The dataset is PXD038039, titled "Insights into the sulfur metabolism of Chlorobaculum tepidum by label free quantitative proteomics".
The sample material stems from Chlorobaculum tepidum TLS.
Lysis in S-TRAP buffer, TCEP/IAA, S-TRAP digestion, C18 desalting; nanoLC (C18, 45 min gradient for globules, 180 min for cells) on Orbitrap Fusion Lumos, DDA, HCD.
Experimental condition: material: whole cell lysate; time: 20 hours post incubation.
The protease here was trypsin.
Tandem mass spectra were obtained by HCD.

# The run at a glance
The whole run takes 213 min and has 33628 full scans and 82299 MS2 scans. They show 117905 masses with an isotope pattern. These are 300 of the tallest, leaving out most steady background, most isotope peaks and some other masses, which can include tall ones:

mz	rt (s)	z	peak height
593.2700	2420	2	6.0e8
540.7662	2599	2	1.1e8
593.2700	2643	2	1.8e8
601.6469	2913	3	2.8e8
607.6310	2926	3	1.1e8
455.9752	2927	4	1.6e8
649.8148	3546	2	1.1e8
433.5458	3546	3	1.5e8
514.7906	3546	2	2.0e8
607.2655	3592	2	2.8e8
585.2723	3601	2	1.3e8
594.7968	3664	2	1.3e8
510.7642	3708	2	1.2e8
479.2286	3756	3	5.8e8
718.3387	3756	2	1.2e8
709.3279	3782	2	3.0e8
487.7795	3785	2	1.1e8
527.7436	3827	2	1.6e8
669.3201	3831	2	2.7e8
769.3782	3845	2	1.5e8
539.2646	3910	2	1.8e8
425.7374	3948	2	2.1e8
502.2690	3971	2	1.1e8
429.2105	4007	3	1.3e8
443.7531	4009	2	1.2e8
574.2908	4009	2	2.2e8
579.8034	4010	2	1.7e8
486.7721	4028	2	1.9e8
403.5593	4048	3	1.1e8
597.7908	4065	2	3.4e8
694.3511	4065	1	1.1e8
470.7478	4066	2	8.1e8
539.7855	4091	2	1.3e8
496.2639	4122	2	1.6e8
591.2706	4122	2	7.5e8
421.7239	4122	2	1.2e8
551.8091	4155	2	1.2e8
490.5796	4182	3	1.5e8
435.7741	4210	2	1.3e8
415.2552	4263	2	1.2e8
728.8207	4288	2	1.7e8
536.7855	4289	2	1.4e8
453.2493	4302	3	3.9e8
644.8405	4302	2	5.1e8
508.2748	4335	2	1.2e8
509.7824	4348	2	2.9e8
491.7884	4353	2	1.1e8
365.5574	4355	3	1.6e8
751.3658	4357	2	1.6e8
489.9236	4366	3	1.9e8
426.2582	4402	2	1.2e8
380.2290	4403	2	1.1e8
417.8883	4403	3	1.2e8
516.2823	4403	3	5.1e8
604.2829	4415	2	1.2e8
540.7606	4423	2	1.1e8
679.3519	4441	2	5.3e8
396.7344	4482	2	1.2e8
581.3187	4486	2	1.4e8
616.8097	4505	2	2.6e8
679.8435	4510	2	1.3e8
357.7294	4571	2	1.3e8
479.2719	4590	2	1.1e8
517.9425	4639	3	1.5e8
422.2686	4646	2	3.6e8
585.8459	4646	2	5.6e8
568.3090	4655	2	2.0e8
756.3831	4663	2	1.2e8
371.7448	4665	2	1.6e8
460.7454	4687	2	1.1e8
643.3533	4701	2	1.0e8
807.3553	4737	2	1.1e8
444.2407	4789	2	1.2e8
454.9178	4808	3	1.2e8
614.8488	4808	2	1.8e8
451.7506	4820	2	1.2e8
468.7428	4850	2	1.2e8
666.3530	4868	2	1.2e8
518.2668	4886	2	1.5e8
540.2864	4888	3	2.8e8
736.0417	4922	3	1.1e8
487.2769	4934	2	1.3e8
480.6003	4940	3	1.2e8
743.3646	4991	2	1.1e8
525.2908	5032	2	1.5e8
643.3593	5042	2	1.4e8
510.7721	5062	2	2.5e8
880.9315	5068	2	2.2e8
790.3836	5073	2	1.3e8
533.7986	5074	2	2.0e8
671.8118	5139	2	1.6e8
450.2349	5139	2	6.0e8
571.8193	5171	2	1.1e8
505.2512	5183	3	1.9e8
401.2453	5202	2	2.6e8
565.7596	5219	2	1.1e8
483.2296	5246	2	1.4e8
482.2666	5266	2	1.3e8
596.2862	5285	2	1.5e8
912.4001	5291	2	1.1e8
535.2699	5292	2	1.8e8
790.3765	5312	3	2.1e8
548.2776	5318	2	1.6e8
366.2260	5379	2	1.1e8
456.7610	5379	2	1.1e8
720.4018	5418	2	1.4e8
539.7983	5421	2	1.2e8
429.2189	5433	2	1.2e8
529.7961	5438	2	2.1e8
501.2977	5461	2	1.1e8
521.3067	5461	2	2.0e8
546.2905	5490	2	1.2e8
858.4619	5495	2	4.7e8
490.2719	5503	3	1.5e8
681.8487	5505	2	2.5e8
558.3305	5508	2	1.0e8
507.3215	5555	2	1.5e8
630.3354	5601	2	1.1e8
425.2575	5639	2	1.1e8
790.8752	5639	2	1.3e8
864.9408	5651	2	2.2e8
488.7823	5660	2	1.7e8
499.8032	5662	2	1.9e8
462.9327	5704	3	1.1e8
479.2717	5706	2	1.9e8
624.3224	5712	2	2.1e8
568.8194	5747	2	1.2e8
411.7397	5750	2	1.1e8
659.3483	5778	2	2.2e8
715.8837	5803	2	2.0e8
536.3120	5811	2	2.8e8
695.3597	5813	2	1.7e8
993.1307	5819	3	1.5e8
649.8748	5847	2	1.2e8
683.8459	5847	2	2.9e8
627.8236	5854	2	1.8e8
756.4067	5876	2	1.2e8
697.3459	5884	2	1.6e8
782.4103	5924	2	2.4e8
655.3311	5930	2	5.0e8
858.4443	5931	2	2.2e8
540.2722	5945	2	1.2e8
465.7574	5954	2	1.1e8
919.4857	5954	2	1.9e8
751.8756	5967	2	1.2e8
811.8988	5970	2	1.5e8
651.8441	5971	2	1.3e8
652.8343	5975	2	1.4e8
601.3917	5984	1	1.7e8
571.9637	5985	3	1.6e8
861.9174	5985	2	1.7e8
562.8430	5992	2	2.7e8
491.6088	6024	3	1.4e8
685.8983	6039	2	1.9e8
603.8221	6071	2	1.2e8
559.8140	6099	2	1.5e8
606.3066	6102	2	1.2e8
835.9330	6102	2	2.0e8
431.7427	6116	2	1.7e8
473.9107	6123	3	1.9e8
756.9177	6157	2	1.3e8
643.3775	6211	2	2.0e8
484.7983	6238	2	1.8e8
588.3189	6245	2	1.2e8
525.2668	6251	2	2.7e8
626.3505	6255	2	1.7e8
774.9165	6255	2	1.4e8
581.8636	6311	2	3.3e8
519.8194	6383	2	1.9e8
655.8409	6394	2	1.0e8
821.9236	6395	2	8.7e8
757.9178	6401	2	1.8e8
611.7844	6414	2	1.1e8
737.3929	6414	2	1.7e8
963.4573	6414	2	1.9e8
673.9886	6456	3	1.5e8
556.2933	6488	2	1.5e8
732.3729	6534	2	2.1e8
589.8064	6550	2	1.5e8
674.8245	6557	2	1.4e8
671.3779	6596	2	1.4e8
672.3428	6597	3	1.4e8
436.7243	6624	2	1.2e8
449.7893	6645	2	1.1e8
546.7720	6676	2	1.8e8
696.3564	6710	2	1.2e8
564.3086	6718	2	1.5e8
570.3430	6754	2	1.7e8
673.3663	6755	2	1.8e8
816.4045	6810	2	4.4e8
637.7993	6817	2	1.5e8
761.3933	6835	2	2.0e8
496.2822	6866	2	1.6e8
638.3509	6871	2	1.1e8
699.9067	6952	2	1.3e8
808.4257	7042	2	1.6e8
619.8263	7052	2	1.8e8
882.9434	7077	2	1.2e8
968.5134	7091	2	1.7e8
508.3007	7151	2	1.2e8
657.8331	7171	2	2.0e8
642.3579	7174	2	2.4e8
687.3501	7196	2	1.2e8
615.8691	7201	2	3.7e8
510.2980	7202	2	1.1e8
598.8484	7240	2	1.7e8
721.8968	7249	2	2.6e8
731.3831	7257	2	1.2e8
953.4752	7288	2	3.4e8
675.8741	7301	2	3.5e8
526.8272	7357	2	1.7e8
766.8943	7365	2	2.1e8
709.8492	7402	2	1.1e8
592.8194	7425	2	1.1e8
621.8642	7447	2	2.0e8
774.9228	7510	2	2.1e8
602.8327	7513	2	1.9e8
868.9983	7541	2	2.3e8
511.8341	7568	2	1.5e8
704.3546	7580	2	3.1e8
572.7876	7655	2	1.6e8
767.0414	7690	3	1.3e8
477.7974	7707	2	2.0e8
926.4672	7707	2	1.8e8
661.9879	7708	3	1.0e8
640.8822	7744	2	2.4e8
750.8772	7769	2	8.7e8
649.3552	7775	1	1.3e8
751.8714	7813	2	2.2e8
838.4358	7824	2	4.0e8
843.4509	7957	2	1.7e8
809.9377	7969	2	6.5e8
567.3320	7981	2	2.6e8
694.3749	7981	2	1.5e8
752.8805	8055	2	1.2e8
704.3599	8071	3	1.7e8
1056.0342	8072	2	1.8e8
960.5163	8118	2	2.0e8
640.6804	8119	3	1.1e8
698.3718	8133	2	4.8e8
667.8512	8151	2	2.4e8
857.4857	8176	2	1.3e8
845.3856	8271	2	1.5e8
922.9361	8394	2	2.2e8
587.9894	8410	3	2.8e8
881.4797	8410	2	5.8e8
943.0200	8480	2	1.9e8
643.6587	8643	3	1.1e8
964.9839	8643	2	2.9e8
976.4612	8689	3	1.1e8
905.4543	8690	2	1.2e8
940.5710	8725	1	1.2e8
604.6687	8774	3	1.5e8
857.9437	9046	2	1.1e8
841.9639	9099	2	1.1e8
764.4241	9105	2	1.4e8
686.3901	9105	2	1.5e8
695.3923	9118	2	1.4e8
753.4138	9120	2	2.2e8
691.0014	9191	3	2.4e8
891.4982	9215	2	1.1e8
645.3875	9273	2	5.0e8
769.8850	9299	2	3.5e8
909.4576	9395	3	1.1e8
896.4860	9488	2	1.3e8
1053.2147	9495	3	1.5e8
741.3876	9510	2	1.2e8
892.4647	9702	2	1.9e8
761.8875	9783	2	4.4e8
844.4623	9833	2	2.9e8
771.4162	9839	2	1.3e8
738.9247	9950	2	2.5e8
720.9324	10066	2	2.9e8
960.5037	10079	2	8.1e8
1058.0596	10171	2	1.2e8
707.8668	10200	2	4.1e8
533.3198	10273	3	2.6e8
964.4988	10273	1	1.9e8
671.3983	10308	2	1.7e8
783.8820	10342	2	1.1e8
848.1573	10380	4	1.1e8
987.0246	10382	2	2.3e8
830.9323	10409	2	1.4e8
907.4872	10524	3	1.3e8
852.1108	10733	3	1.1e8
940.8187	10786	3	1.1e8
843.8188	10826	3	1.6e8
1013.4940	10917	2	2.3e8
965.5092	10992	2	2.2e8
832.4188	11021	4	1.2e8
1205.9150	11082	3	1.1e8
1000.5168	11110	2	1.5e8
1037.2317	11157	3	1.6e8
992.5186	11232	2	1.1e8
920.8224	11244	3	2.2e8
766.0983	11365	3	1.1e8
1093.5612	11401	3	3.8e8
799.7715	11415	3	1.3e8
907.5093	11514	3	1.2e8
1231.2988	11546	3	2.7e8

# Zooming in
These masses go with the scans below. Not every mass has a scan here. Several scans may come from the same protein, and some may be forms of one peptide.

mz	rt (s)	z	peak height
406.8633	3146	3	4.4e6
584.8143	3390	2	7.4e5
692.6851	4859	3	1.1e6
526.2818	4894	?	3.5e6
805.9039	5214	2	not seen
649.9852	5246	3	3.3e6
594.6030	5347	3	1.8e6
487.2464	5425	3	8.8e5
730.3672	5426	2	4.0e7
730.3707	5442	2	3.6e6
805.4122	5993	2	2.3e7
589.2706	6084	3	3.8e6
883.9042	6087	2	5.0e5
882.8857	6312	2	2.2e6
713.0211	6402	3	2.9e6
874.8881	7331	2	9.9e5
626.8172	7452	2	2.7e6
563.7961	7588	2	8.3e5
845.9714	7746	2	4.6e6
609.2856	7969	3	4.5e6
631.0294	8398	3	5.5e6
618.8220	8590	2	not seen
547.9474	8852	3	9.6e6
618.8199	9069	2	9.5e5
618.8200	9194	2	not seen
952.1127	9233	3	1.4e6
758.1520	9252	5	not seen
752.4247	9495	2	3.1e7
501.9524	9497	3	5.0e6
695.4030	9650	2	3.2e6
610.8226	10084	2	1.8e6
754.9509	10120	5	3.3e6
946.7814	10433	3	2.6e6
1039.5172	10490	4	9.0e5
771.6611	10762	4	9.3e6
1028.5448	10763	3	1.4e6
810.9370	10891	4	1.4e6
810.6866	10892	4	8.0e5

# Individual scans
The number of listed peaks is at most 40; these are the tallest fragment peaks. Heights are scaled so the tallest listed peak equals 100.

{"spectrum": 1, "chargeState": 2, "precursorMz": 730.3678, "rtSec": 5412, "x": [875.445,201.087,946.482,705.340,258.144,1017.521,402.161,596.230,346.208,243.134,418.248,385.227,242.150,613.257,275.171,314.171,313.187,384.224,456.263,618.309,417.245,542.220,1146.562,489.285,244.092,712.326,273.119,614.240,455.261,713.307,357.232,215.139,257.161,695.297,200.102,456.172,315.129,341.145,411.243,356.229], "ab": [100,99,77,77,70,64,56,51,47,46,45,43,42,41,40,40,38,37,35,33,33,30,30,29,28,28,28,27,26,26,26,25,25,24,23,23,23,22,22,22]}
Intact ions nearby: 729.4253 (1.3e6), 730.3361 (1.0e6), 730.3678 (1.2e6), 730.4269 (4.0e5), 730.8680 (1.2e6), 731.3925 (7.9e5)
Explained peaks: 618.309 y6; 705.340 y7; 875.445 y9; 946.482 y10; 1017.521 y11; 1146.562 y12; 201.087 b2; 314.171 b3; 258.144 y2-H2O; 200.102 internal AAG; 242.150 internal AGL; 313.187 internal AAGL
Leading candidate: AELEAAGLSGGDLEK
Certainty: very strong, 99%
From: Glucose-6-phosphate isomerase (pgi, Q8KDQ7)

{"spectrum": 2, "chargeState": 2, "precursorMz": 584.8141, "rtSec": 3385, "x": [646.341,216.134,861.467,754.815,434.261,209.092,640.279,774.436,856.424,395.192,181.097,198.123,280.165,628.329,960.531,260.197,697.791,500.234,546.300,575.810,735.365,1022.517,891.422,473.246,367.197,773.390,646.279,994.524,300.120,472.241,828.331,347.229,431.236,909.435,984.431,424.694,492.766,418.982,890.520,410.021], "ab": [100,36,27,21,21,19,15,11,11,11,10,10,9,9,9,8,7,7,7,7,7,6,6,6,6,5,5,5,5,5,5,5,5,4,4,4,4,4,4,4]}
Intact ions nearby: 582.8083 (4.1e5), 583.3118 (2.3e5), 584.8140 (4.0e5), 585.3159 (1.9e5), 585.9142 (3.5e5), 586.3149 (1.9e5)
Explained peaks: 260.197 y2; 347.229 y3; 434.261 y4; 646.341 y6; 774.436 y7; 861.467 y8; 431.236 y8++; 960.531 y9; 209.092 b2; 395.192 b4; 735.365 b7; 909.435 b9; 1022.517 b10; 628.329 y6-H2O; 891.422 b9-H2O; 181.097 a2; 280.165 a3; 367.197 a4; 994.524 a10; 575.810 precursor-H2O++; 198.123 internal SK-H2O; 216.134 internal SK; 300.120 internal PDS; 500.234 internal PDSSL
Leading candidate: [Gln->pyro-Glu]-QPVSKPDSSLK
Certainty: very strong, 99%
From: SPOR domain-containing protein (CT1496, Q8KCC6)

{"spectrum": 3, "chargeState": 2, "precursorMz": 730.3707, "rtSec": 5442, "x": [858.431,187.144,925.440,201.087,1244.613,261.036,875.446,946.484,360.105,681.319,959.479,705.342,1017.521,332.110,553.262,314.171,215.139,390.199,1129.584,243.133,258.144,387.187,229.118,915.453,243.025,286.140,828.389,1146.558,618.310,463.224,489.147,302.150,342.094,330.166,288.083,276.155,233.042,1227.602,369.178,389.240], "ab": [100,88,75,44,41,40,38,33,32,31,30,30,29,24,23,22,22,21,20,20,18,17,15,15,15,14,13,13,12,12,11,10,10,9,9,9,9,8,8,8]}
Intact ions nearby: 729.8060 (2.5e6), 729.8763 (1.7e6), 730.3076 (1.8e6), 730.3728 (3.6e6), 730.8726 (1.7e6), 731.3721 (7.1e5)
The same precursor as scan 1. Recurring here: that scan's b2, b3, y6, y7, y9, y10, y11 and y12.
Explained peaks: 276.155 y2; 389.240 y3; 618.310 y6; 705.342 y7; 875.446 y9; 946.484 y10; 1017.521 y11; 1146.558 y12; 201.087 b2; 314.171 b3; 258.144 y2-H2O; 286.140 internal GDL
Leading candidate: AELEAAGLSGGDLEK
Certainty: very strong, 99%
From: Glucose-6-phosphate isomerase (pgi, Q8KDQ7)
Further peaks fit a co-eluting peptide: TIDGLTPSEQLER, charge 2, m/z 729.88; its peaks: 215.139 b2; 330.166 b3; 387.187 b4; 858.431 y7; 959.479 y8; 1129.584 y10; 1244.613 y11

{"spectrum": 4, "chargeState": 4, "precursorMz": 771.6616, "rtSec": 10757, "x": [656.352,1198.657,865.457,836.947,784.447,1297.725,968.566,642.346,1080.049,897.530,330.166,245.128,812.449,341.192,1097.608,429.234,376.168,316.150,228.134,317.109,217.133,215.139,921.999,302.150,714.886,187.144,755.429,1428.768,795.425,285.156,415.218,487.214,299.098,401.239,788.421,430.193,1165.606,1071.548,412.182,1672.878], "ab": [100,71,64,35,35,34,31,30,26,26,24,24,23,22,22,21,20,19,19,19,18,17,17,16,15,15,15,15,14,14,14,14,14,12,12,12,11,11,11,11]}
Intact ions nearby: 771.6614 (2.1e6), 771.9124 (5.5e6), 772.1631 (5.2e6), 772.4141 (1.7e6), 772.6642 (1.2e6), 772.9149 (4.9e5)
Explained peaks: 341.192 y3; 656.352 y6; 784.447 y7; 897.530 y8; 968.566 y9; 1097.608 y10; 1198.657 y11; 1297.725 y12; 1428.768 y13; 714.886 y13++; 788.421 y14++; 1672.878 y15; 836.947 y15++; 865.457 y16++; 921.999 y17++; 1080.049 y21++; 215.139 b2; 330.166 b3; 429.234 b4; 642.346 b6; 755.429 b7; 812.449 b8; 795.425 b8-NH3; 187.144 a2; 401.239 a4; 217.133 internal PF-CO; 228.134 internal NI; 245.128 internal PF; 285.156 internal NIG; 302.150 internal GPF; 316.150 internal TDV; 317.109 internal GGSD; 376.168 internal PFM; 415.218 internal TDVV
Leading candidate: ITDVVNIGIGGSDLGPFMVTEALKPFAHGK
Certainty: very strong, 99%
From: Glucose-6-phosphate isomerase (pgi, Q8KDQ7)

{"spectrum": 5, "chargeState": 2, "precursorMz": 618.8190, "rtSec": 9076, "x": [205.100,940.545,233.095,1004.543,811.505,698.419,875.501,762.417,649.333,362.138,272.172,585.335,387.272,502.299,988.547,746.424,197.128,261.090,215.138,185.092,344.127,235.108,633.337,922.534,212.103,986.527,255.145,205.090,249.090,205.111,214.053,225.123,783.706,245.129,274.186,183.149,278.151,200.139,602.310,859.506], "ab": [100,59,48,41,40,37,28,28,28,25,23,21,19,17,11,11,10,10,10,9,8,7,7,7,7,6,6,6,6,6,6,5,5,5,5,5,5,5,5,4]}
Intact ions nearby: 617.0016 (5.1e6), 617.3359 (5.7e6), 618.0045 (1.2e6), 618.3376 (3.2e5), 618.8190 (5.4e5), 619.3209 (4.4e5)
Explained peaks: 274.186 y2; 387.272 y3; 502.299 y4; 649.333 y5; 762.417 y6; 875.501 y7; 1004.543 y8; 233.095 b2; 362.138 b3; 585.335 y5-CH4SO; 698.419 y6-CH4SO; 811.505 y7-CH4SO; 940.545 y8-CH4SO; 986.527 y8-H2O; 344.127 b3-H2O; 205.100 a2; 261.090 internal ME
Leading candidate: TMELLM[Oxidation]DLVR
Certainty: very strong, 99%
From: Glucose-6-phosphate isomerase (pgi, Q8KDQ7)

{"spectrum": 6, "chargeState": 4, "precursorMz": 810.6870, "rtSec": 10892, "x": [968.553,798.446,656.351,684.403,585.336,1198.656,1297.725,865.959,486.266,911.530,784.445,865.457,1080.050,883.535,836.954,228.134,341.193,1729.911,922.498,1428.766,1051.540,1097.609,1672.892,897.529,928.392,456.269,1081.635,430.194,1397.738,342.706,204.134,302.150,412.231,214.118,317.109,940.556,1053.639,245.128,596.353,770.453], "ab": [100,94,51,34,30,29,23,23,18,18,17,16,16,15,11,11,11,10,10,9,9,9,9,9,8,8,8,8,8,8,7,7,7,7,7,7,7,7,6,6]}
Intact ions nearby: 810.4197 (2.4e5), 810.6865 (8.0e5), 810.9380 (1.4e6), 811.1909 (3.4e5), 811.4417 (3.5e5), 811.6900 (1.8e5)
Against scan 4, the neutral mass is about 156.10 Da heavier. The peaks in common include that scan's y10, y11, y12, y13, y15, y15++, y16++ and y21++. Moved by the same mass: that scan's b3 to 486.266 (b4 here), b4 to 585.336 (b5 here), b6 to 798.446 (b7 here), b7 to 911.530 (b8 here), b8 to 968.553 (b9 here).
Explained peaks: 204.134 y2; 341.193 y3; 412.231 y4; 656.351 y6; 784.445 y7; 897.529 y8; 1097.609 y10; 1198.656 y11; 1297.725 y12; 1428.766 y13; 1672.892 y15; 836.954 y15++; 1729.911 y16; 865.457 y16++; 1051.540 y20++; 1080.050 y21++; 486.266 b4; 585.336 b5; 684.403 b6; 342.706 b6++; 798.446 b7; 911.530 b8; 456.269 b8++; 968.553 b9; 1081.635 b10; 1397.738 b14; 770.453 a7; 883.535 a8; 940.556 a9; 1053.639 a10; 214.118 internal VN; 228.134 internal NI; 245.128 internal PF; 302.150 internal GPF; 317.109 internal GGSD; 865.959 y16++ isotope
Leading candidate: RITDVVNIGIGGSDLGPFMVTEALKPFAHGK
Certainty: very strong, 99%
From: Glucose-6-phosphate isomerase (pgi, Q8KDQ7)

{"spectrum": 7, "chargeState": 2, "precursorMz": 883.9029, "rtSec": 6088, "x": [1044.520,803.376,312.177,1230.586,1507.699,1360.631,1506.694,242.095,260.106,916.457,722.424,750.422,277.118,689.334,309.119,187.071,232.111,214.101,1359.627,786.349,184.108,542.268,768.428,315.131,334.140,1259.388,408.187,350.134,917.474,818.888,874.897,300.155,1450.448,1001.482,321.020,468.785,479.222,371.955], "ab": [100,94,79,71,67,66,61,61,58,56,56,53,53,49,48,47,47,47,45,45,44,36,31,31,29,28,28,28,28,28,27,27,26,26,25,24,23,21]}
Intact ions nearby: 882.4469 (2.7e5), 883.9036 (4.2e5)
Explained peaks: 312.177 y2; 542.268 y4; 689.334 y5; 803.376 y6; 916.457 y7; 1044.520 y8; 1230.586 y10; 1359.627 y11; 1506.694 y12; 260.106 b2; 786.349 y6-NH3; 242.095 b2-H2O; 232.111 a2; 187.071 internal EG; 277.118 internal FE; 315.131 internal GEQ; 334.140 internal FEG; 1360.631 y11 isotope; 1507.699 y12 isotope
Leading candidate: QMFEGEQINFTEHR with an M+1 precursor
Certainty: very strong, 99%
From: Glucose-6-phosphate isomerase (pgi, Q8KDQ7)

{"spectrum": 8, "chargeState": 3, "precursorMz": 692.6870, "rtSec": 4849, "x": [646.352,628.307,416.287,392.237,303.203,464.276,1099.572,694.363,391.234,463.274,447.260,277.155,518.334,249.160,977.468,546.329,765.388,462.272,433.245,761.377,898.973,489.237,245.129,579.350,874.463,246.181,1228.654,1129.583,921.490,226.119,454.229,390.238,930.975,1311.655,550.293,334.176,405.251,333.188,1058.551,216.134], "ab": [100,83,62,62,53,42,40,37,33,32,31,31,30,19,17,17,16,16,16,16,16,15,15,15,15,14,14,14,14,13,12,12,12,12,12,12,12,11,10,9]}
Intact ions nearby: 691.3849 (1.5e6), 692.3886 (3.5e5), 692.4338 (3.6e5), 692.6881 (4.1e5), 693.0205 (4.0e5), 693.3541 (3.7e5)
Explained peaks: 646.352 y6; 761.377 y7; 874.463 y8; 1099.572 y10; 550.293 y10++; 1311.655 y12; 765.388 b6; 977.468 b8; 489.237 b8++; 454.229 internal DPQL
Leading candidate: KQLEEHPDPQLDPISSSR
Certainty: strong, 90%
From: SPOR domain-containing protein (CT1496, Q8KCC6)

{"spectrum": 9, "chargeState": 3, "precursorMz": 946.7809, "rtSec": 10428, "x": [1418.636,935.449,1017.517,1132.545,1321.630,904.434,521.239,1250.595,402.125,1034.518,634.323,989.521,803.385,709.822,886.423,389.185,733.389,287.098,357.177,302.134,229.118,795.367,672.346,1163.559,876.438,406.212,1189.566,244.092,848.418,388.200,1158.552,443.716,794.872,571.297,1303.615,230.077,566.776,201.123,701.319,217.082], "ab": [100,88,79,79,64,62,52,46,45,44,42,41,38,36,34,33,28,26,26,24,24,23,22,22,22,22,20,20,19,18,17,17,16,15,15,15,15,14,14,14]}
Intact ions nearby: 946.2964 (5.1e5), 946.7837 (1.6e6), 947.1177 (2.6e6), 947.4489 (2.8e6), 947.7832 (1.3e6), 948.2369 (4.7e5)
Explained peaks: 406.212 y3; 521.239 y4; 634.323 y5; 733.389 y6; 848.418 y7; 935.449 y8; 1034.518 y9; 1163.559 y10; 1250.595 y11; 1321.630 y12; 571.297 b5; 672.346 b6; 803.385 b7; 904.434 b8; 1017.517 b9; 1132.545 b10; 566.776 b10++; 1189.566 b11; 1303.615 b12; 1418.636 b13; 709.822 b13++; 794.872 b15++; 388.200 y3-H2O; 389.185 y3-NH3; 886.423 b8-H2O; 443.716 b8-H2O++; 876.438 a8; 989.521 a9; 201.123 internal ID-CO; 217.082 internal SE; 229.118 internal ID; 230.077 internal ND; 244.092 internal DQ; 287.098 internal DGN; 302.134 internal VSD; 357.177 internal LDQ; 402.125 internal DGND; 795.367 b15++ isotope
Leading candidate: RPPGYTMTIDGNDVASEVSDVLDQMK
Certainty: very strong, 99%
From: Glucose-6-phosphate isomerase (pgi, Q8KDQ7)

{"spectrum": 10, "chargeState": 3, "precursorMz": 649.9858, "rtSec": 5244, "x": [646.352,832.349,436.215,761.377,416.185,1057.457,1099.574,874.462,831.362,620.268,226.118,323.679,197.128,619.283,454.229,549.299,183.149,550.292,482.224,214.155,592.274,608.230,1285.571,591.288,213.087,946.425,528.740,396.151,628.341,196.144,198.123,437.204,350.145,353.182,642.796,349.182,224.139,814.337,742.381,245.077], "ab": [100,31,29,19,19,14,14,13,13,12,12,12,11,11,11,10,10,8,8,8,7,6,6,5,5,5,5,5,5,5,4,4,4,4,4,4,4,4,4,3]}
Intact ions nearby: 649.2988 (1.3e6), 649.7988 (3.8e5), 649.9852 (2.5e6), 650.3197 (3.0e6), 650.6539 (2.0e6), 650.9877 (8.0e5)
Against scan 8, the neutral mass is about 128.10 Da lighter. Shared peaks include scan 8's y6, y7, y8, y10 and y10++.
Explained peaks: 349.182 y3; 436.215 y4; 549.299 y5; 646.352 y6; 323.679 y6++; 761.377 y7; 874.462 y8; 1099.574 y10; 550.292 y10++; 946.425 b8; 628.341 y6-H2O; 224.139 b2-H2O; 353.182 b3-H2O; 482.224 b4-H2O; 619.283 b5-H2O; 620.268 b5-NH3; 831.362 b7-H2O; 832.349 b7-NH3; 416.185 b7-H2O++; 1057.457 b9-NH3; 528.740 b9-H2O++; 1285.571 b11-NH3; 642.796 b11-H2O++; 214.155 a2; 198.123 internal PQ-CO; 213.087 internal PD; 226.118 internal PQ; 350.145 internal HPD; 396.151 internal EEH; 454.229 internal DPQL
Leading candidate: QLEEHPDPQLDPISSSR
Certainty: very strong, 99%
From: SPOR domain-containing protein (CT1496, Q8KCC6)

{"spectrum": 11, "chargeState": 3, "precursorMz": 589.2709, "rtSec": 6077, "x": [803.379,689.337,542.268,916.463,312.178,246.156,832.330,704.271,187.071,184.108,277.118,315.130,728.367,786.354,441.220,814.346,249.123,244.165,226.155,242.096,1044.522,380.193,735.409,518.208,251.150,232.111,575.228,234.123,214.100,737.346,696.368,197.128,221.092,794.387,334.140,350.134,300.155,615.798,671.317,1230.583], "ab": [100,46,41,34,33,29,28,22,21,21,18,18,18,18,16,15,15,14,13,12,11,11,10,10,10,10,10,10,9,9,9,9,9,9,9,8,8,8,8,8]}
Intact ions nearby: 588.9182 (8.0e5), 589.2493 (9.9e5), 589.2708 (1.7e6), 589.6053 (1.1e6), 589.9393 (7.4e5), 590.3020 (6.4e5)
Explained peaks: 312.178 y2; 441.220 y3; 542.268 y4; 689.337 y5; 803.379 y6; 916.463 y7; 1044.522 y8; 1230.583 y10; 615.798 y10++; 786.354 y6-NH3; 242.096 b2-H2O; 518.208 b4-H2O; 575.228 b5-H2O; 704.271 b6-H2O; 832.330 b7-H2O; 232.111 a2; 187.071 internal EG; 249.123 internal FT; 277.118 internal FE; 315.130 internal GEQ; 334.140 internal FEG
Leading candidate: QMFEGEQINFTEHR
Certainty: very strong, 99%
From: Glucose-6-phosphate isomerase (pgi, Q8KDQ7)

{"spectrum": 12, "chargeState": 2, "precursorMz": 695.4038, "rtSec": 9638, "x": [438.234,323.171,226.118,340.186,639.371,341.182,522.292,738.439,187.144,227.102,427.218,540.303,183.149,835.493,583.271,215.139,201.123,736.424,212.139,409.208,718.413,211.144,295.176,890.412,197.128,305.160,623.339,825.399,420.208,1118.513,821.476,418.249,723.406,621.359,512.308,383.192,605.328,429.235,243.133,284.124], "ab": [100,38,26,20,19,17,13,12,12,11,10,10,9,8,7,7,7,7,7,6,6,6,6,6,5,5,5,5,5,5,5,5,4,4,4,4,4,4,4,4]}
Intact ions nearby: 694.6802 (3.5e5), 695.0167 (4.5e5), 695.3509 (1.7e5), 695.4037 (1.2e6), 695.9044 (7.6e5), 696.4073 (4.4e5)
Explained peaks: 341.182 y3; 438.234 y4; 215.139 b2; 226.118 y2-H2O; 227.102 y2-NH3; 323.171 y3-H2O; 197.128 b2-H2O; 623.339 b6-H2O; 736.424 b7-H2O; 835.493 b8-H2O; 187.144 a2; 340.186 internal PIE; 427.218 internal PIES; 429.235 internal ESIV; 540.303 internal PIESI; 639.371 internal PIESIV
Leading candidate: TLPIESIVVPPQP
Certainty: strong, 90%
From: SPOR domain-containing protein (CT1496, Q8KCC6)

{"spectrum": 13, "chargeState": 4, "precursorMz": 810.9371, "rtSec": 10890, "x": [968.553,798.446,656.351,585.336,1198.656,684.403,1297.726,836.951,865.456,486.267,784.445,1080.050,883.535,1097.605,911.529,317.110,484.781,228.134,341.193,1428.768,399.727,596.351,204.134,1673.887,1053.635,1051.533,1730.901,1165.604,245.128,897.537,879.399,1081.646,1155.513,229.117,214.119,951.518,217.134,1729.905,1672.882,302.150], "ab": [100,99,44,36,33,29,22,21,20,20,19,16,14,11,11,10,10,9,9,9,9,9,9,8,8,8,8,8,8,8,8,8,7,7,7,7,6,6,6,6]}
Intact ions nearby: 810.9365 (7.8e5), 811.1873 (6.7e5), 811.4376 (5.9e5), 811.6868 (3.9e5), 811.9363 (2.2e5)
Explained peaks: 204.134 y2; 341.193 y3; 656.351 y6; 784.445 y7; 897.537 y8; 1097.605 y10; 1198.656 y11; 1297.726 y12; 1428.768 y13; 1672.882 y15; 836.951 y15++; 1729.905 y16; 865.456 y16++; 1051.533 y20++; 1080.050 y21++; 486.267 b4; 585.336 b5; 684.403 b6; 798.446 b7; 399.727 b7++; 911.529 b8; 968.553 b9; 484.781 b9++; 1081.646 b10; 951.518 b9-NH3; 883.535 a8; 1053.635 a10; 214.119 internal VN; 217.134 internal PF-CO; 228.134 internal NI; 229.117 internal DL; 245.128 internal PF; 302.150 internal GPF; 317.110 internal GGSD; 1673.887 y15 isotope; 1730.901 y16 isotope
Leading candidate: RITDVVNIGIGGSDLGPFMVTEALKPFAHGK with an M+1 precursor
Certainty: very strong, 98%
From: Glucose-6-phosphate isomerase (pgi, Q8KDQ7)

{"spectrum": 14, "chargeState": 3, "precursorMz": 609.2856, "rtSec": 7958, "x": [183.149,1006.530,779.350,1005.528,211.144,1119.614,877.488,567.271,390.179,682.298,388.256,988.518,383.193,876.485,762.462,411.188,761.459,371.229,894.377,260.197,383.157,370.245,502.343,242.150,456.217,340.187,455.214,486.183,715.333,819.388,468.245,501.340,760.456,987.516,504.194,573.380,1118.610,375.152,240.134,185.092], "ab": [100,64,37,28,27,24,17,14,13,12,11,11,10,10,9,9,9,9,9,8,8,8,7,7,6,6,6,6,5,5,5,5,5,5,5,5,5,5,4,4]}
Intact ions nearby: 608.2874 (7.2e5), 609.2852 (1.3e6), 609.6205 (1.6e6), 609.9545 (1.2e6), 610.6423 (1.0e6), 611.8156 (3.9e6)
Explained peaks: 567.271 y4; 682.298 y5; 779.350 y6; 390.179 y6++; 894.377 y7; 819.388 b7; 240.134 b2-H2O; 340.187 b3-NH3; 468.245 b4-H2O
Leading candidate: EKVEEFGIDPDNMFR
Certainty: strong, 90%
From: Glucose-6-phosphate isomerase (pgi, Q8KDQ7)

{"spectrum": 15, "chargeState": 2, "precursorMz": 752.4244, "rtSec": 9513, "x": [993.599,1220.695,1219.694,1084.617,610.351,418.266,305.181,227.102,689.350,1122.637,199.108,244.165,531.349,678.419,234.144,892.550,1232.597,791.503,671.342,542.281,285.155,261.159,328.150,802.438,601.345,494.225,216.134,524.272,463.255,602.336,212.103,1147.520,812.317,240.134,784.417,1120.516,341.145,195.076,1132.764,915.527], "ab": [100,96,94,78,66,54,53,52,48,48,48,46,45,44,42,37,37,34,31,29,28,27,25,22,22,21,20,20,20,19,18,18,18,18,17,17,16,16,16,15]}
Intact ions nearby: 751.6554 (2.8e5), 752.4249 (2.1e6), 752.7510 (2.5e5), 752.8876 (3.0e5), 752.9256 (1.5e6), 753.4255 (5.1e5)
Explained peaks: 234.144 y2; 305.181 y3; 418.266 y4; 531.349 y5; 678.419 y6; 791.503 y7; 892.550 y8; 993.599 y9; 1122.637 y10; 1219.694 y11; 610.351 y11++; 285.155 b3; 216.134 y2-H2O; 601.345 y11-H2O++; 494.225 b5-NH3; 199.108 internal PE-CO; 212.103 internal NP; 227.102 internal PE; 261.159 internal LF; 328.150 internal PET; 341.145 internal NPE; 463.255 internal TTLF; 542.281 internal PETTL; 689.350 internal PETTLF; 1220.695 y11 isotope
Leading candidate: GLNPETTLFIIASK
Certainty: very strong, 99%
From: Glucose-6-phosphate isomerase (pgi, Q8KDQ7)

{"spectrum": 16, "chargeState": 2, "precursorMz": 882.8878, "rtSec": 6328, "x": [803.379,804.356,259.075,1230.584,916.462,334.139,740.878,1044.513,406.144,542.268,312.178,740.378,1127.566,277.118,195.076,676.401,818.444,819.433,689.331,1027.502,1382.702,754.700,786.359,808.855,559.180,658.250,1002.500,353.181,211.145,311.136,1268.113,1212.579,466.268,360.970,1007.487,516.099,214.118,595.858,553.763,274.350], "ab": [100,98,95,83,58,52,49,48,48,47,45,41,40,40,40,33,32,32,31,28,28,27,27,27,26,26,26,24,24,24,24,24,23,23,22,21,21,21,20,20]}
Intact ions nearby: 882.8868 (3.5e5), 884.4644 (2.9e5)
Relative to scan 11, the neutral mass is about 1.03 Da lighter. The peaks in common include that scan's y2, y4, y5, y6, y7, y8 and y10.
Explained peaks: 312.178 y2; 542.268 y4; 689.331 y5; 803.379 y6; 916.462 y7; 1044.513 y8; 1230.584 y10; 259.075 b2; 406.144 b3; 786.359 y6-NH3; 1027.502 y8-NH3; 1212.579 y10-H2O; 195.076 b2-CH4SO; 277.118 internal FE; 334.139 internal FEG
Leading candidate: [Gln->pyro-Glu]-QM[Oxidation]FEGEQINFTEHR
Certainty: very strong, 99%
From: Glucose-6-phosphate isomerase (pgi, Q8KDQ7)

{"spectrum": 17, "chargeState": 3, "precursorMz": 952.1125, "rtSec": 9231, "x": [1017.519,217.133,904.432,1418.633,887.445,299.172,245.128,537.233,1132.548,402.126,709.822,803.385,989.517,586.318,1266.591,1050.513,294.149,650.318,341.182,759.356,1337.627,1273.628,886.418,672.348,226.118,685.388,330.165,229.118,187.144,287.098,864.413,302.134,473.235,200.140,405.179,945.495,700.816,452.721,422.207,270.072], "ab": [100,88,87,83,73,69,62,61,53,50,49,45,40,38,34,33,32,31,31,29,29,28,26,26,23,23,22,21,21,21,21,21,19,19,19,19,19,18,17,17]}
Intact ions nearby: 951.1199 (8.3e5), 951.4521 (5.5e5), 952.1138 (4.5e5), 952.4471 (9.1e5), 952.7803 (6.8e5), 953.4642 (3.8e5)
Compared with scan 9, the neutral mass is about 15.99 Da heavier. Shared peaks include that scan's b6, b7, b8, b9, b10, b13 and b13++. Shifted by that mass: scan 9's y3 to 422.207, y4 to 537.233, y5 to 650.318, y7 to 864.413, y9 to 1050.513.
Explained peaks: 294.149 y2; 422.207 y3; 537.233 y4; 650.318 y5; 864.413 y7; 1050.513 y9; 1266.591 y11; 1337.627 y12; 672.348 b6; 803.385 b7; 904.432 b8; 452.721 b8++; 1017.519 b9; 1132.548 b10; 1418.633 b13; 709.822 b13++; 759.356 b14++; 405.179 y3-NH3; 473.235 y4-CH4SO; 586.318 y5-CH4SO; 685.388 y6-CH4SO; 887.445 y8-CH4SO; 1273.628 y12-CH4SO; 886.418 b8-H2O; 700.816 b13-H2O++; 989.517 a9; 229.118 internal ID; 287.098 internal DGN; 302.134 internal VSD; 330.165 internal TID; 402.126 internal DGND
Leading candidate: RPPGYTMTIDGNDVASEVSDVLDQM[Oxidation]K
Certainty: very strong, 99%
From: Glucose-6-phosphate isomerase (pgi, Q8KDQ7)

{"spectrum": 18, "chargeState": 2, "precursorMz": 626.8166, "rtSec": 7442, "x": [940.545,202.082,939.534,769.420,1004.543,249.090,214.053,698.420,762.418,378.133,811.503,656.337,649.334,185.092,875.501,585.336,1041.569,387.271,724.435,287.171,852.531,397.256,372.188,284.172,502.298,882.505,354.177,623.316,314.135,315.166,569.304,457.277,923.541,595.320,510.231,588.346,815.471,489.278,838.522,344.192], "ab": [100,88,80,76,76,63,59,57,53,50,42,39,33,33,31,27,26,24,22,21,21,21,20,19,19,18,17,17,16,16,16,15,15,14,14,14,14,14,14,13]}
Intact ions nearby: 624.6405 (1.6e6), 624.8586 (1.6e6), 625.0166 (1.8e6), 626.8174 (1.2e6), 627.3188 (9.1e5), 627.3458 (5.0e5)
Against scan 5, this peptide measures about 16.00 Da heavier. Shared peaks include scan 5's y3, y4, y5, y6, y7 and y8. Moved by the same mass: scan 5's b2 to 249.090, b3 to 378.133.
Explained peaks: 387.271 y3; 502.298 y4; 649.334 y5; 762.418 y6; 875.501 y7; 1004.543 y8; 249.090 b2; 378.133 b3; 585.336 y5-CH4SO; 698.420 y6-CH4SO; 811.503 y7-CH4SO; 940.545 y8-CH4SO; 185.092 b2-CH4SO; 314.135 b3-CH4SO
Leading candidate: TM[Oxidation]ELLM[Oxidation]DLVR
Certainty: very strong, 99%
From: Glucose-6-phosphate isomerase (pgi, Q8KDQ7)
Further peaks fit a co-eluting peptide: KSAAGPLVIPEGAVVVAGSR, charge 3, m/z 626.70; its peaks: 287.171 b3; 489.278 y5; 588.346 y6; 724.435 b8; 815.471 y9; 1041.569 y11

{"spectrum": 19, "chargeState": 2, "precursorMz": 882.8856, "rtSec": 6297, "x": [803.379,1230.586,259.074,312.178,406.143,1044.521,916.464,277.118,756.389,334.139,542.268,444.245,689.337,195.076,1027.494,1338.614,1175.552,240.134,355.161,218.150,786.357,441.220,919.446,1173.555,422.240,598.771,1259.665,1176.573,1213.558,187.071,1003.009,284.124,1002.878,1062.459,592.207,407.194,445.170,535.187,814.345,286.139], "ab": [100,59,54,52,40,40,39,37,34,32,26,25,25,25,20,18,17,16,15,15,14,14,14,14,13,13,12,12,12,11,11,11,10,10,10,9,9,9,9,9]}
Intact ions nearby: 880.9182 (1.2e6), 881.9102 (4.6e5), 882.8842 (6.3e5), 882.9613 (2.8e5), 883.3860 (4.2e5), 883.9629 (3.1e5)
The same precursor as scan 16. Recurring here: that scan's b3, y2, y4, y5, y6, y7, y8 and y10.
Explained peaks: 312.178 y2; 441.220 y3; 542.268 y4; 689.337 y5; 803.379 y6; 916.464 y7; 1044.521 y8; 1173.555 y9; 1230.586 y10; 259.074 b2; 406.143 b3; 535.187 b4; 592.207 b5; 786.357 y6-NH3; 1027.494 y8-NH3; 1213.558 y10-NH3; 195.076 b2-CH4SO; 187.071 internal EG; 277.118 internal FE; 334.139 internal FEG
Leading candidate: [Gln->pyro-Glu]-QM[Oxidation]FEGEQINFTEHR
Certainty: very strong, 99%
From: Glucose-6-phosphate isomerase (pgi, Q8KDQ7)

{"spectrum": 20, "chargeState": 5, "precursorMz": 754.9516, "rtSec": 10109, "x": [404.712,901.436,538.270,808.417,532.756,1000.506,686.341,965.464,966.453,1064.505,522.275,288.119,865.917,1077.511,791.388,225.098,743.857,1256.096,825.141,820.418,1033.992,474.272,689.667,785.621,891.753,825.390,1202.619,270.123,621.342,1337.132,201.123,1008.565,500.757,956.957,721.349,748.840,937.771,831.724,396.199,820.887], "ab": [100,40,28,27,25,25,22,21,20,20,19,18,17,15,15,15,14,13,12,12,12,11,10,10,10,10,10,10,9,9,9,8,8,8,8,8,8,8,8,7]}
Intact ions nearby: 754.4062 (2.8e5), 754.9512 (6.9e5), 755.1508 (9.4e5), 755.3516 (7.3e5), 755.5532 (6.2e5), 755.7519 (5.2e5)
Explained peaks: 808.417 y6; 404.712 y6++; 686.341 y11++; 743.857 y12++; 865.917 y14++; 901.436 y15++; 965.464 y16++; 1033.992 y17++; 689.667 y17+++; 1077.511 y18++; 1337.132 y22++; 891.753 y22+++; 966.453 y24+++; 288.119 b3; 791.388 y6-NH3; 396.199 y6-NH3++; 956.957 y16-NH3++; 201.123 internal IS; 225.098 internal SH
Leading candidate: SAEWSALESHYQDISHQAMIDLFSTDPNRHER
Certainty: strong, 90%
From: Glucose-6-phosphate isomerase (pgi, Q8KDQ7)

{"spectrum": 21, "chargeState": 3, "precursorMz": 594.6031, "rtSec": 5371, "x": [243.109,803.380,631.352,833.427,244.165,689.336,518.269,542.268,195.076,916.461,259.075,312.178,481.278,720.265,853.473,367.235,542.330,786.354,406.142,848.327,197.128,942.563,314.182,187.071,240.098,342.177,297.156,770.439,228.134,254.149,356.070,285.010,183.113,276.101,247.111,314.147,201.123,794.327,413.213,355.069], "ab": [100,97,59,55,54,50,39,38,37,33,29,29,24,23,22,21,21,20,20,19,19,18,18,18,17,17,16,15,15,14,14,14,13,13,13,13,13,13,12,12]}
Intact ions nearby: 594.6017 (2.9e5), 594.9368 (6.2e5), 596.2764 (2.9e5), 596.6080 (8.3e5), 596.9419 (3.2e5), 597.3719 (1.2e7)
Relative to scan 11, this peptide measures about 16.00 Da heavier. The peaks in common include that scan's y2, y4, y5, y6 and y7.
Explained peaks: 312.178 y2; 542.268 y4; 689.336 y5; 803.380 y6; 916.461 y7; 276.101 b2; 786.354 y6-NH3; 259.075 b2-NH3; 406.142 b3-NH3; 720.265 b6-H2O; 848.327 b7-H2O
Leading candidate: QM[Oxidation]FEGEQINFTEHR
Certainty: strong, 90%
From: Glucose-6-phosphate isomerase (pgi, Q8KDQ7)

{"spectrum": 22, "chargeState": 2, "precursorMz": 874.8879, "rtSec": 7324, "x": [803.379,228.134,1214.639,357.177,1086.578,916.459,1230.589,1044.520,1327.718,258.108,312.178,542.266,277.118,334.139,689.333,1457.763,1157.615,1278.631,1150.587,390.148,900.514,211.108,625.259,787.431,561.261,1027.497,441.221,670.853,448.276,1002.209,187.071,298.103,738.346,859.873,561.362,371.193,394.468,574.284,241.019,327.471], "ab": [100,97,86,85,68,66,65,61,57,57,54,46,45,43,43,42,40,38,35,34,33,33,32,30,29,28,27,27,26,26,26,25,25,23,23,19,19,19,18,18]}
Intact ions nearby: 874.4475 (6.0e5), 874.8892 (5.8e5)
Compared with scan 19, the neutral mass is about 16.00 Da lighter. Recurring here: scan 19's y2, y3, y4, y5, y6, y7, y8 and y10. Moved by the same mass: scan 19's b3 to 390.148.
Explained peaks: 312.178 y2; 441.221 y3; 542.266 y4; 689.333 y5; 803.379 y6; 916.459 y7; 1044.520 y8; 1230.589 y10; 390.148 b3; 1027.497 y8-NH3; 334.139 internal FEG; 371.193 internal EQI
Leading candidate: [Gln->pyro-Glu]-QMFEGEQINFTEHR
Certainty: very strong, 99%
From: Glucose-6-phosphate isomerase (pgi, Q8KDQ7)
Further peaks fit a co-eluting peptide: VQELGAGEILLTSM[Oxidation]DR, charge 2, m/z 874.45; its peaks: 228.134 b2; 357.177 b3; 625.259 y5; 738.346 y6; 1278.631 y12

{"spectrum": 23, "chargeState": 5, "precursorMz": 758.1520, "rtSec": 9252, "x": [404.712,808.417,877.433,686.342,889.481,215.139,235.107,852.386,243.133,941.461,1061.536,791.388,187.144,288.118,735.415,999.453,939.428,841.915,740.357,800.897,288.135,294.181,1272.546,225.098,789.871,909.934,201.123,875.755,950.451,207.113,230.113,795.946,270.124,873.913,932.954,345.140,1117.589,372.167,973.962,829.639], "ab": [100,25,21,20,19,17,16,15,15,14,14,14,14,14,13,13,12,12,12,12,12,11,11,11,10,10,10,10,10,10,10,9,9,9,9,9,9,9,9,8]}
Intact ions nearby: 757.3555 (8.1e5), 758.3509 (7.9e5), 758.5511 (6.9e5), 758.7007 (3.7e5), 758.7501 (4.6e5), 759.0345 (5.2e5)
Relative to scan 20, this peptide measures about 16.00 Da heavier. The peaks in common include scan 20's b3, y6, y6++ and y11++. Moved by the same mass, divided by the ion's charge: scan 20's y14++ to 873.913.
Explained peaks: 808.417 y6; 404.712 y6++; 686.342 y11++; 873.913 y14++; 288.118 b3; 791.388 y6-NH3; 841.915 y14-CH4SO++
Leading candidate: SAEWSALESHYQDISHQAM[Oxidation]IDLFSTDPNRHER
Certainty: weak, 60%
Next best: something else - weak, 40%
From: Glucose-6-phosphate isomerase (pgi, Q8KDQ7), if the peptide is right

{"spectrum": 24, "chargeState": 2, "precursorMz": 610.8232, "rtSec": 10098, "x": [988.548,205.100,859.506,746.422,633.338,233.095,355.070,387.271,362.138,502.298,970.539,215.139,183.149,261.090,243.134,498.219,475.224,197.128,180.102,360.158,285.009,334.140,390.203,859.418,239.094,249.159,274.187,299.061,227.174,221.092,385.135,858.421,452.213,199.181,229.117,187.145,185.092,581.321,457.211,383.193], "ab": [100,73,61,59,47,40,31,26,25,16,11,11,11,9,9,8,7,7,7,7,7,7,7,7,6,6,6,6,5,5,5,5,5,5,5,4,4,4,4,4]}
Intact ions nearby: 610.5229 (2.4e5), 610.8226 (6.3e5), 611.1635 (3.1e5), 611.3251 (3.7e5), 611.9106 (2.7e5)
Against scan 5, the neutral mass is about 15.99 Da lighter. Shared peaks include that scan's b2, b3, y2, y3 and y4. Moved by the same mass: that scan's y5 to 633.338, y6 to 746.422, y7 to 859.506, y8 to 988.548.
Explained peaks: 274.187 y2; 387.271 y3; 502.298 y4; 633.338 y5; 746.422 y6; 859.506 y7; 988.548 y8; 233.095 b2; 362.138 b3; 475.224 b4; 970.539 y8-H2O; 457.211 b4-H2O; 205.100 a2; 334.140 a3; 199.181 internal LL-CO; 215.139 internal EL-CO; 227.174 internal LL; 229.117 internal DL; 243.134 internal EL; 261.090 internal ME; 360.158 internal LMD
Leading candidate: TMELLMDLVR
Certainty: very strong, 99%
From: Glucose-6-phosphate isomerase (pgi, Q8KDQ7)

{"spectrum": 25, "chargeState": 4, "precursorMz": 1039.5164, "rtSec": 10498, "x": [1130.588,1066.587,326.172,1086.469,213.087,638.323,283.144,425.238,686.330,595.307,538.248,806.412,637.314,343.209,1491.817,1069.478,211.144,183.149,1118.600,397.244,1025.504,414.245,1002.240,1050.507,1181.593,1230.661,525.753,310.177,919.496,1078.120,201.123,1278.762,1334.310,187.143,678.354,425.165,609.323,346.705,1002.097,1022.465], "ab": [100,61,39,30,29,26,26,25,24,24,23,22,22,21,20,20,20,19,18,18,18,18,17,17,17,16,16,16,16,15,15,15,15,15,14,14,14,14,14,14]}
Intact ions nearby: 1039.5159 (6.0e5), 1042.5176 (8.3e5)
Explained peaks: 343.209 y3; 414.245 y4; 678.354 y6; 806.412 y7; 919.496 y8; 1118.600 y10
Leading candidate: LAPPPAQASGGGFTLQFGSFDSITNAEQM[Oxidation]VAQLQYTAPAR with an M+1 precursor
Certainty: weak, 55%
Next best: something else - weak, 45%
From: SPOR domain-containing protein (CT1496, Q8KCC6), if the peptide is right

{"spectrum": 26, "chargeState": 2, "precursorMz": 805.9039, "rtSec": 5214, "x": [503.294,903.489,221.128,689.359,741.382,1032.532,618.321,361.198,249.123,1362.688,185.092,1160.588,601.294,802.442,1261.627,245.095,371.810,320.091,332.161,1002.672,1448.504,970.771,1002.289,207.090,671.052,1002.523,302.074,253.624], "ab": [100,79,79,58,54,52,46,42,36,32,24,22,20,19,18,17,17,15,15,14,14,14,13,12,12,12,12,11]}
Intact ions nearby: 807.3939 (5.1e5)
Explained peaks: 503.294 y5; 618.321 y6; 689.359 y7; 802.442 y8; 903.489 y9; 1032.532 y10; 1160.588 y11; 1362.688 y13; 249.123 b2; 601.294 y6-NH3; 332.161 b3-H2O; 221.128 a2
Leading candidate: TFTTQETLAN[Deamidated]AVSAR
Certainty: very strong, 98%
From: Glucose-6-phosphate isomerase (pgi, Q8KDQ7)

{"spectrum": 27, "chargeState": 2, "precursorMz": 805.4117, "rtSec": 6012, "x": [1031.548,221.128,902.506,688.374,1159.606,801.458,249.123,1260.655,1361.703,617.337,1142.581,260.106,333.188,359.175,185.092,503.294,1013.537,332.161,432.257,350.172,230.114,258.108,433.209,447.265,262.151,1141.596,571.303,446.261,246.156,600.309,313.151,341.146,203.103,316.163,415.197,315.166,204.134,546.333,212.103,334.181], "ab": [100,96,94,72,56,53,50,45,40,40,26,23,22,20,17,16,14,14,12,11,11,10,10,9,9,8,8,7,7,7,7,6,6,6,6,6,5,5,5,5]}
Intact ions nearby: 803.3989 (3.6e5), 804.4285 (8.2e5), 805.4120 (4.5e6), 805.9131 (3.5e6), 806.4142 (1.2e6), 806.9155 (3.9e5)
Relative to scan 26, the neutral mass is about 0.98 Da lighter. Recurring here: scan 26's b2 and y5. Moved by the same mass: scan 26's y6 to 617.337, y7 to 688.374, y8 to 801.458, y9 to 902.506, y10 to 1031.548.
Explained peaks: 246.156 y2; 333.188 y3; 432.257 y4; 503.294 y5; 617.337 y6; 688.374 y7; 801.458 y8; 902.506 y9; 1031.548 y10; 1159.606 y11; 1260.655 y12; 1361.703 y13; 249.123 b2; 350.172 b3; 316.163 y3-NH3; 600.309 y6-NH3; 1013.537 y10-H2O; 1141.596 y11-H2O; 1142.581 y11-NH3; 571.303 y11-H2O++; 332.161 b3-H2O; 433.209 b4-H2O; 221.128 a2; 185.092 internal TT-H2O; 203.103 internal TT; 212.103 internal TQ-H2O; 230.114 internal TQ; 258.108 internal QE
Leading candidate: TFTTQETLANAVSAR
Certainty: very strong, 99%
From: Glucose-6-phosphate isomerase (pgi, Q8KDQ7)

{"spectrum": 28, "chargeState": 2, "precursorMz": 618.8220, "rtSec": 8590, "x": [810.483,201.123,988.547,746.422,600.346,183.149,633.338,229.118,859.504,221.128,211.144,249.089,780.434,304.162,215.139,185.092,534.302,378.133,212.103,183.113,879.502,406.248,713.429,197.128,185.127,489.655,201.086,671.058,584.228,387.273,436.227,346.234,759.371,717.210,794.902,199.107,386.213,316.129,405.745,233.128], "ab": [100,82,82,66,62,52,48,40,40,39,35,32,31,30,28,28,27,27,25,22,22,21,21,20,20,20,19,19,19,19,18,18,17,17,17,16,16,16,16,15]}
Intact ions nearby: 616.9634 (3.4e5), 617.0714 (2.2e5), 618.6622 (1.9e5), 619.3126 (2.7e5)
Relative to scan 18, this peptide measures about 15.99 Da lighter. The peaks in common include that scan's b2, b3 and y3. Moved by the same mass: that scan's y5 to 633.338, y6 to 746.422, y7 to 859.504, y8 to 988.547.
Explained peaks: 387.273 y3; 633.338 y5; 746.422 y6; 859.504 y7; 988.547 y8; 249.089 b2; 378.133 b3; 185.092 b2-CH4SO
Leading candidate: TM[Oxidation]ELLMDLVR
Certainty: very strong, 99%
From: Glucose-6-phosphate isomerase (pgi, Q8KDQ7)

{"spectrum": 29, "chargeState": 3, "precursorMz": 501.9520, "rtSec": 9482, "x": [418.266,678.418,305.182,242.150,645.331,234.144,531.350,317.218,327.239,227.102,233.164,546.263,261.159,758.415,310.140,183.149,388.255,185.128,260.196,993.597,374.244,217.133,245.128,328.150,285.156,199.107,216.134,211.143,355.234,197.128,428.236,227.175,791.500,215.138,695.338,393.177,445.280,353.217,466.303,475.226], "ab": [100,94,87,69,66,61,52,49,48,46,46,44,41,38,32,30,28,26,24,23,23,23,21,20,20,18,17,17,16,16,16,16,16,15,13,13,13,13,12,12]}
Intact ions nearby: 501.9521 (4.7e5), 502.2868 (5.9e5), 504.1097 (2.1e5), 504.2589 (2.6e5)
The same neutral mass as scan 15, in a different charge state. Shared peaks include that scan's b3, y2, y3, y4, y5, y6, y7 and y9.
Explained peaks: 234.144 y2; 305.182 y3; 418.266 y4; 531.350 y5; 678.418 y6; 791.500 y7; 993.597 y9; 285.156 b3; 216.134 y2-H2O; 695.338 b7-H2O; 310.140 internal PET-H2O; 328.150 internal PET; 374.244 internal LFI; 445.280 internal FIIA
Leading candidate: GLNPETTLFIIASK
Certainty: very strong, 99%
From: Glucose-6-phosphate isomerase (pgi, Q8KDQ7)

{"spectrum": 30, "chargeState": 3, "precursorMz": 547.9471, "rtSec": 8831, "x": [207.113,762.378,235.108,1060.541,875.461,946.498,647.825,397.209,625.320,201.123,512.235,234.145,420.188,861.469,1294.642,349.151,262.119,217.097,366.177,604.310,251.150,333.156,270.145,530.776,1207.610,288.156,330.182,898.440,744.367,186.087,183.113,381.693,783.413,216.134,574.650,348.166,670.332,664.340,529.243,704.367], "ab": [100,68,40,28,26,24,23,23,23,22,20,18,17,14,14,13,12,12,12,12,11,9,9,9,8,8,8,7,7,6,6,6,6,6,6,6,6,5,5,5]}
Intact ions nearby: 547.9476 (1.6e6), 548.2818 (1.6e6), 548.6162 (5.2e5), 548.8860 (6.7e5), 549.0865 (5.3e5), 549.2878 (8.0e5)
Explained peaks: 234.145 y2; 397.209 y3; 512.235 y4; 625.320 y5; 762.378 y6; 381.693 y6++; 875.461 y7; 946.498 y8; 1060.541 y9; 530.776 y9++; 1207.610 y10; 604.310 y10++; 1294.642 y11; 647.825 y11++; 704.367 y12++; 235.108 b2; 216.134 y2-H2O; 744.367 y6-H2O; 217.097 b2-H2O; 330.182 b3-H2O; 207.113 a2; 183.113 internal SL-H2O; 186.087 internal NA; 201.123 internal SL; 251.150 internal IH; 262.119 internal FN; 270.145 internal SLS-H2O; 288.156 internal SLS; 333.156 internal FNA; 349.151 internal SFN; 366.177 internal HLD; 420.188 internal SFNA; 529.243 internal HLDY
Leading candidate: FSLSFNAIHLDYSK
Certainty: very strong, 99%
From: Glucose-6-phosphate isomerase (pgi, Q8KDQ7)

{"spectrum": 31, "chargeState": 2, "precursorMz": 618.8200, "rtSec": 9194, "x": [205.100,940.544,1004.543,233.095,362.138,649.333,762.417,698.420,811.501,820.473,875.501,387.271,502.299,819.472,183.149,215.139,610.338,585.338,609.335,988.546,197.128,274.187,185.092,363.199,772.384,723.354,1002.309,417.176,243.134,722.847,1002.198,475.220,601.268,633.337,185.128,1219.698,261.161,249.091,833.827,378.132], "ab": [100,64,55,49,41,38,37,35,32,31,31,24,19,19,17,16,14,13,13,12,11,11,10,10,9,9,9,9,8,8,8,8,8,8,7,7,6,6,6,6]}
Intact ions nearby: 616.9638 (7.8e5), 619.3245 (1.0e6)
Same precursor as scan 5, but 2 min later. The peaks in common include scan 5's b3, y2, y3, y4, y5, y6, y7 and y8.
Explained peaks: 274.187 y2; 387.271 y3; 502.299 y4; 649.333 y5; 762.417 y6; 875.501 y7; 1004.543 y8; 233.095 b2; 362.138 b3; 475.220 b4; 585.338 y5-CH4SO; 698.420 y6-CH4SO; 811.501 y7-CH4SO; 940.544 y8-CH4SO; 205.100 a2; 215.139 internal EL-CO; 243.134 internal EL
Leading candidate: TMELLM[Oxidation]DLVR
Certainty: very strong, 99%
From: Glucose-6-phosphate isomerase (pgi, Q8KDQ7)

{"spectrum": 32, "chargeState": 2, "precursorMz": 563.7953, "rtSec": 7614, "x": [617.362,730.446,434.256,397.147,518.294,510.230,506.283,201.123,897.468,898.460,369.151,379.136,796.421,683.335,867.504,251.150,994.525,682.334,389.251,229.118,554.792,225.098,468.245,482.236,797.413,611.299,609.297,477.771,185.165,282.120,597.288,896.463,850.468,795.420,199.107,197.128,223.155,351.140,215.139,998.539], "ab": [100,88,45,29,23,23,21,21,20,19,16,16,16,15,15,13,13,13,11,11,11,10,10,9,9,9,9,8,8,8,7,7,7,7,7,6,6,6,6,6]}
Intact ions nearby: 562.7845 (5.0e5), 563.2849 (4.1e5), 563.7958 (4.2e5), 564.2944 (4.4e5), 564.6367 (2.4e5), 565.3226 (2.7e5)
Explained peaks: 389.251 y3; 518.294 y4; 617.362 y5; 730.446 y6; 867.504 y7; 434.256 y7++; 477.771 y8++; 506.283 y9++; 397.147 b4; 510.230 b5; 609.297 b6; 994.525 y9-NH3; 379.136 b4-H2O; 369.151 a4; 482.236 a5; 554.792 precursor-H2O++; 197.128 internal TL-H2O; 201.123 internal VE-CO; 215.139 internal TL; 223.155 internal HL-CO; 225.098 internal SH; 229.118 internal VE; 251.150 internal HL; 282.120 internal GSH
Leading candidate: DGSHLVETLR
Certainty: very strong, 99%
From: Glucose-6-phosphate isomerase (pgi, Q8KDQ7)

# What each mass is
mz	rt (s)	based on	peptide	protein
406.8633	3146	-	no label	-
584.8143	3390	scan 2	[Gln->pyro-Glu]-QPVSKPDSSLK	SPOR domain-containing protein (Q8KCC6)
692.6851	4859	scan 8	KQLEEHPDPQLDPISSSR	SPOR domain-containing protein (Q8KCC6)
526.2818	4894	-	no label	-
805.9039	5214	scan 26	TFTTQETLAN[Deamidated]AVSAR	pgi
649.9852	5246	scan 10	QLEEHPDPQLDPISSSR	SPOR domain-containing protein (Q8KCC6)
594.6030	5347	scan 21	QM[Oxidation]FEGEQINFTEHR	pgi
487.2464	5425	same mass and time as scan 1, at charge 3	AELEAAGLSGGDLEK	pgi
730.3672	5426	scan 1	AELEAAGLSGGDLEK	pgi
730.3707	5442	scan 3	AELEAAGLSGGDLEK	pgi
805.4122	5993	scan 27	TFTTQETLANAVSAR	pgi
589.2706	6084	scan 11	QMFEGEQINFTEHR	pgi
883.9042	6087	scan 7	QMFEGEQINFTEHR with an M+1 precursor	pgi
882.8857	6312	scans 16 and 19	[Gln->pyro-Glu]-QM[Oxidation]FEGEQINFTEHR	pgi
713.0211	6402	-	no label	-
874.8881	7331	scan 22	[Gln->pyro-Glu]-QMFEGEQINFTEHR	pgi
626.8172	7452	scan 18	TM[Oxidation]ELLM[Oxidation]DLVR	pgi
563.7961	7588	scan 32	DGSHLVETLR	pgi
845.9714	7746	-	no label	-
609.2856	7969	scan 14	EKVEEFGIDPDNMFR	pgi
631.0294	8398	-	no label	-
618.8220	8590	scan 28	TM[Oxidation]ELLMDLVR	pgi
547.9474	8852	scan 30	FSLSFNAIHLDYSK	pgi
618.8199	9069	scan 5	TMELLM[Oxidation]DLVR	pgi
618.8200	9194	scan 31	TMELLM[Oxidation]DLVR	pgi
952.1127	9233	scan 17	RPPGYTMTIDGNDVASEVSDVLDQM[Oxidation]K	pgi
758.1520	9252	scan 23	SAEWSALESHYQDISHQAM[Oxidation]IDLFSTDPNRHER (uncertain)	pgi, if the peptide is right
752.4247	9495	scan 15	GLNPETTLFIIASK	pgi
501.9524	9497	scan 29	GLNPETTLFIIASK	pgi
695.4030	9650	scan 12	TLPIESIVVPPQP	SPOR domain-containing protein (Q8KCC6)
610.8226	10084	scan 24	TMELLMDLVR	pgi
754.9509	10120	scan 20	SAEWSALESHYQDISHQAMIDLFSTDPNRHER	pgi
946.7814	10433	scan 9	RPPGYTMTIDGNDVASEVSDVLDQMK	pgi
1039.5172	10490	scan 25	LAPPPAQASGGGFTLQFGSFDSITNAEQM[Oxidation]VAQLQYTAPAR with an M+1 precursor (uncertain)	SPOR domain-containing protein (Q8KCC6), if the peptide is right
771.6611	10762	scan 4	ITDVVNIGIGGSDLGPFMVTEALKPFAHGK	pgi
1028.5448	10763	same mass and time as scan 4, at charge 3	ITDVVNIGIGGSDLGPFMVTEALKPFAHGK	pgi
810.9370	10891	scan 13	RITDVVNIGIGGSDLGPFMVTEALKPFAHGK with an M+1 precursor	pgi
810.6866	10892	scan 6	RITDVVNIGIGGSDLGPFMVTEALKPFAHGK	pgi

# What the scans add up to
- Scans 1, 3, 4, 5, 6, 7, 9, 11, 13, 14, 15, 16, 17, 18, 19, 20, 21, 22, 24, 26, 27, 28, 29, 30, 31 and 32: 12 peptides of Glucose-6-phosphate isomerase (pgi, Q8KDQ7). These scans cover residues 6-51, 58-67, 77-90, 99-124, 142-172, 182-220, 245-259 and 439-453 of its 559 residues. Scan 23 may belong here too.
- Scans 2, 8, 10 and 12: 4 peptides of SPOR domain-containing protein (CT1496, Q8KCC6). These scans cover residues 91-108, 148-158 and 247-259 of its 259 residues. Scan 25 may belong here too.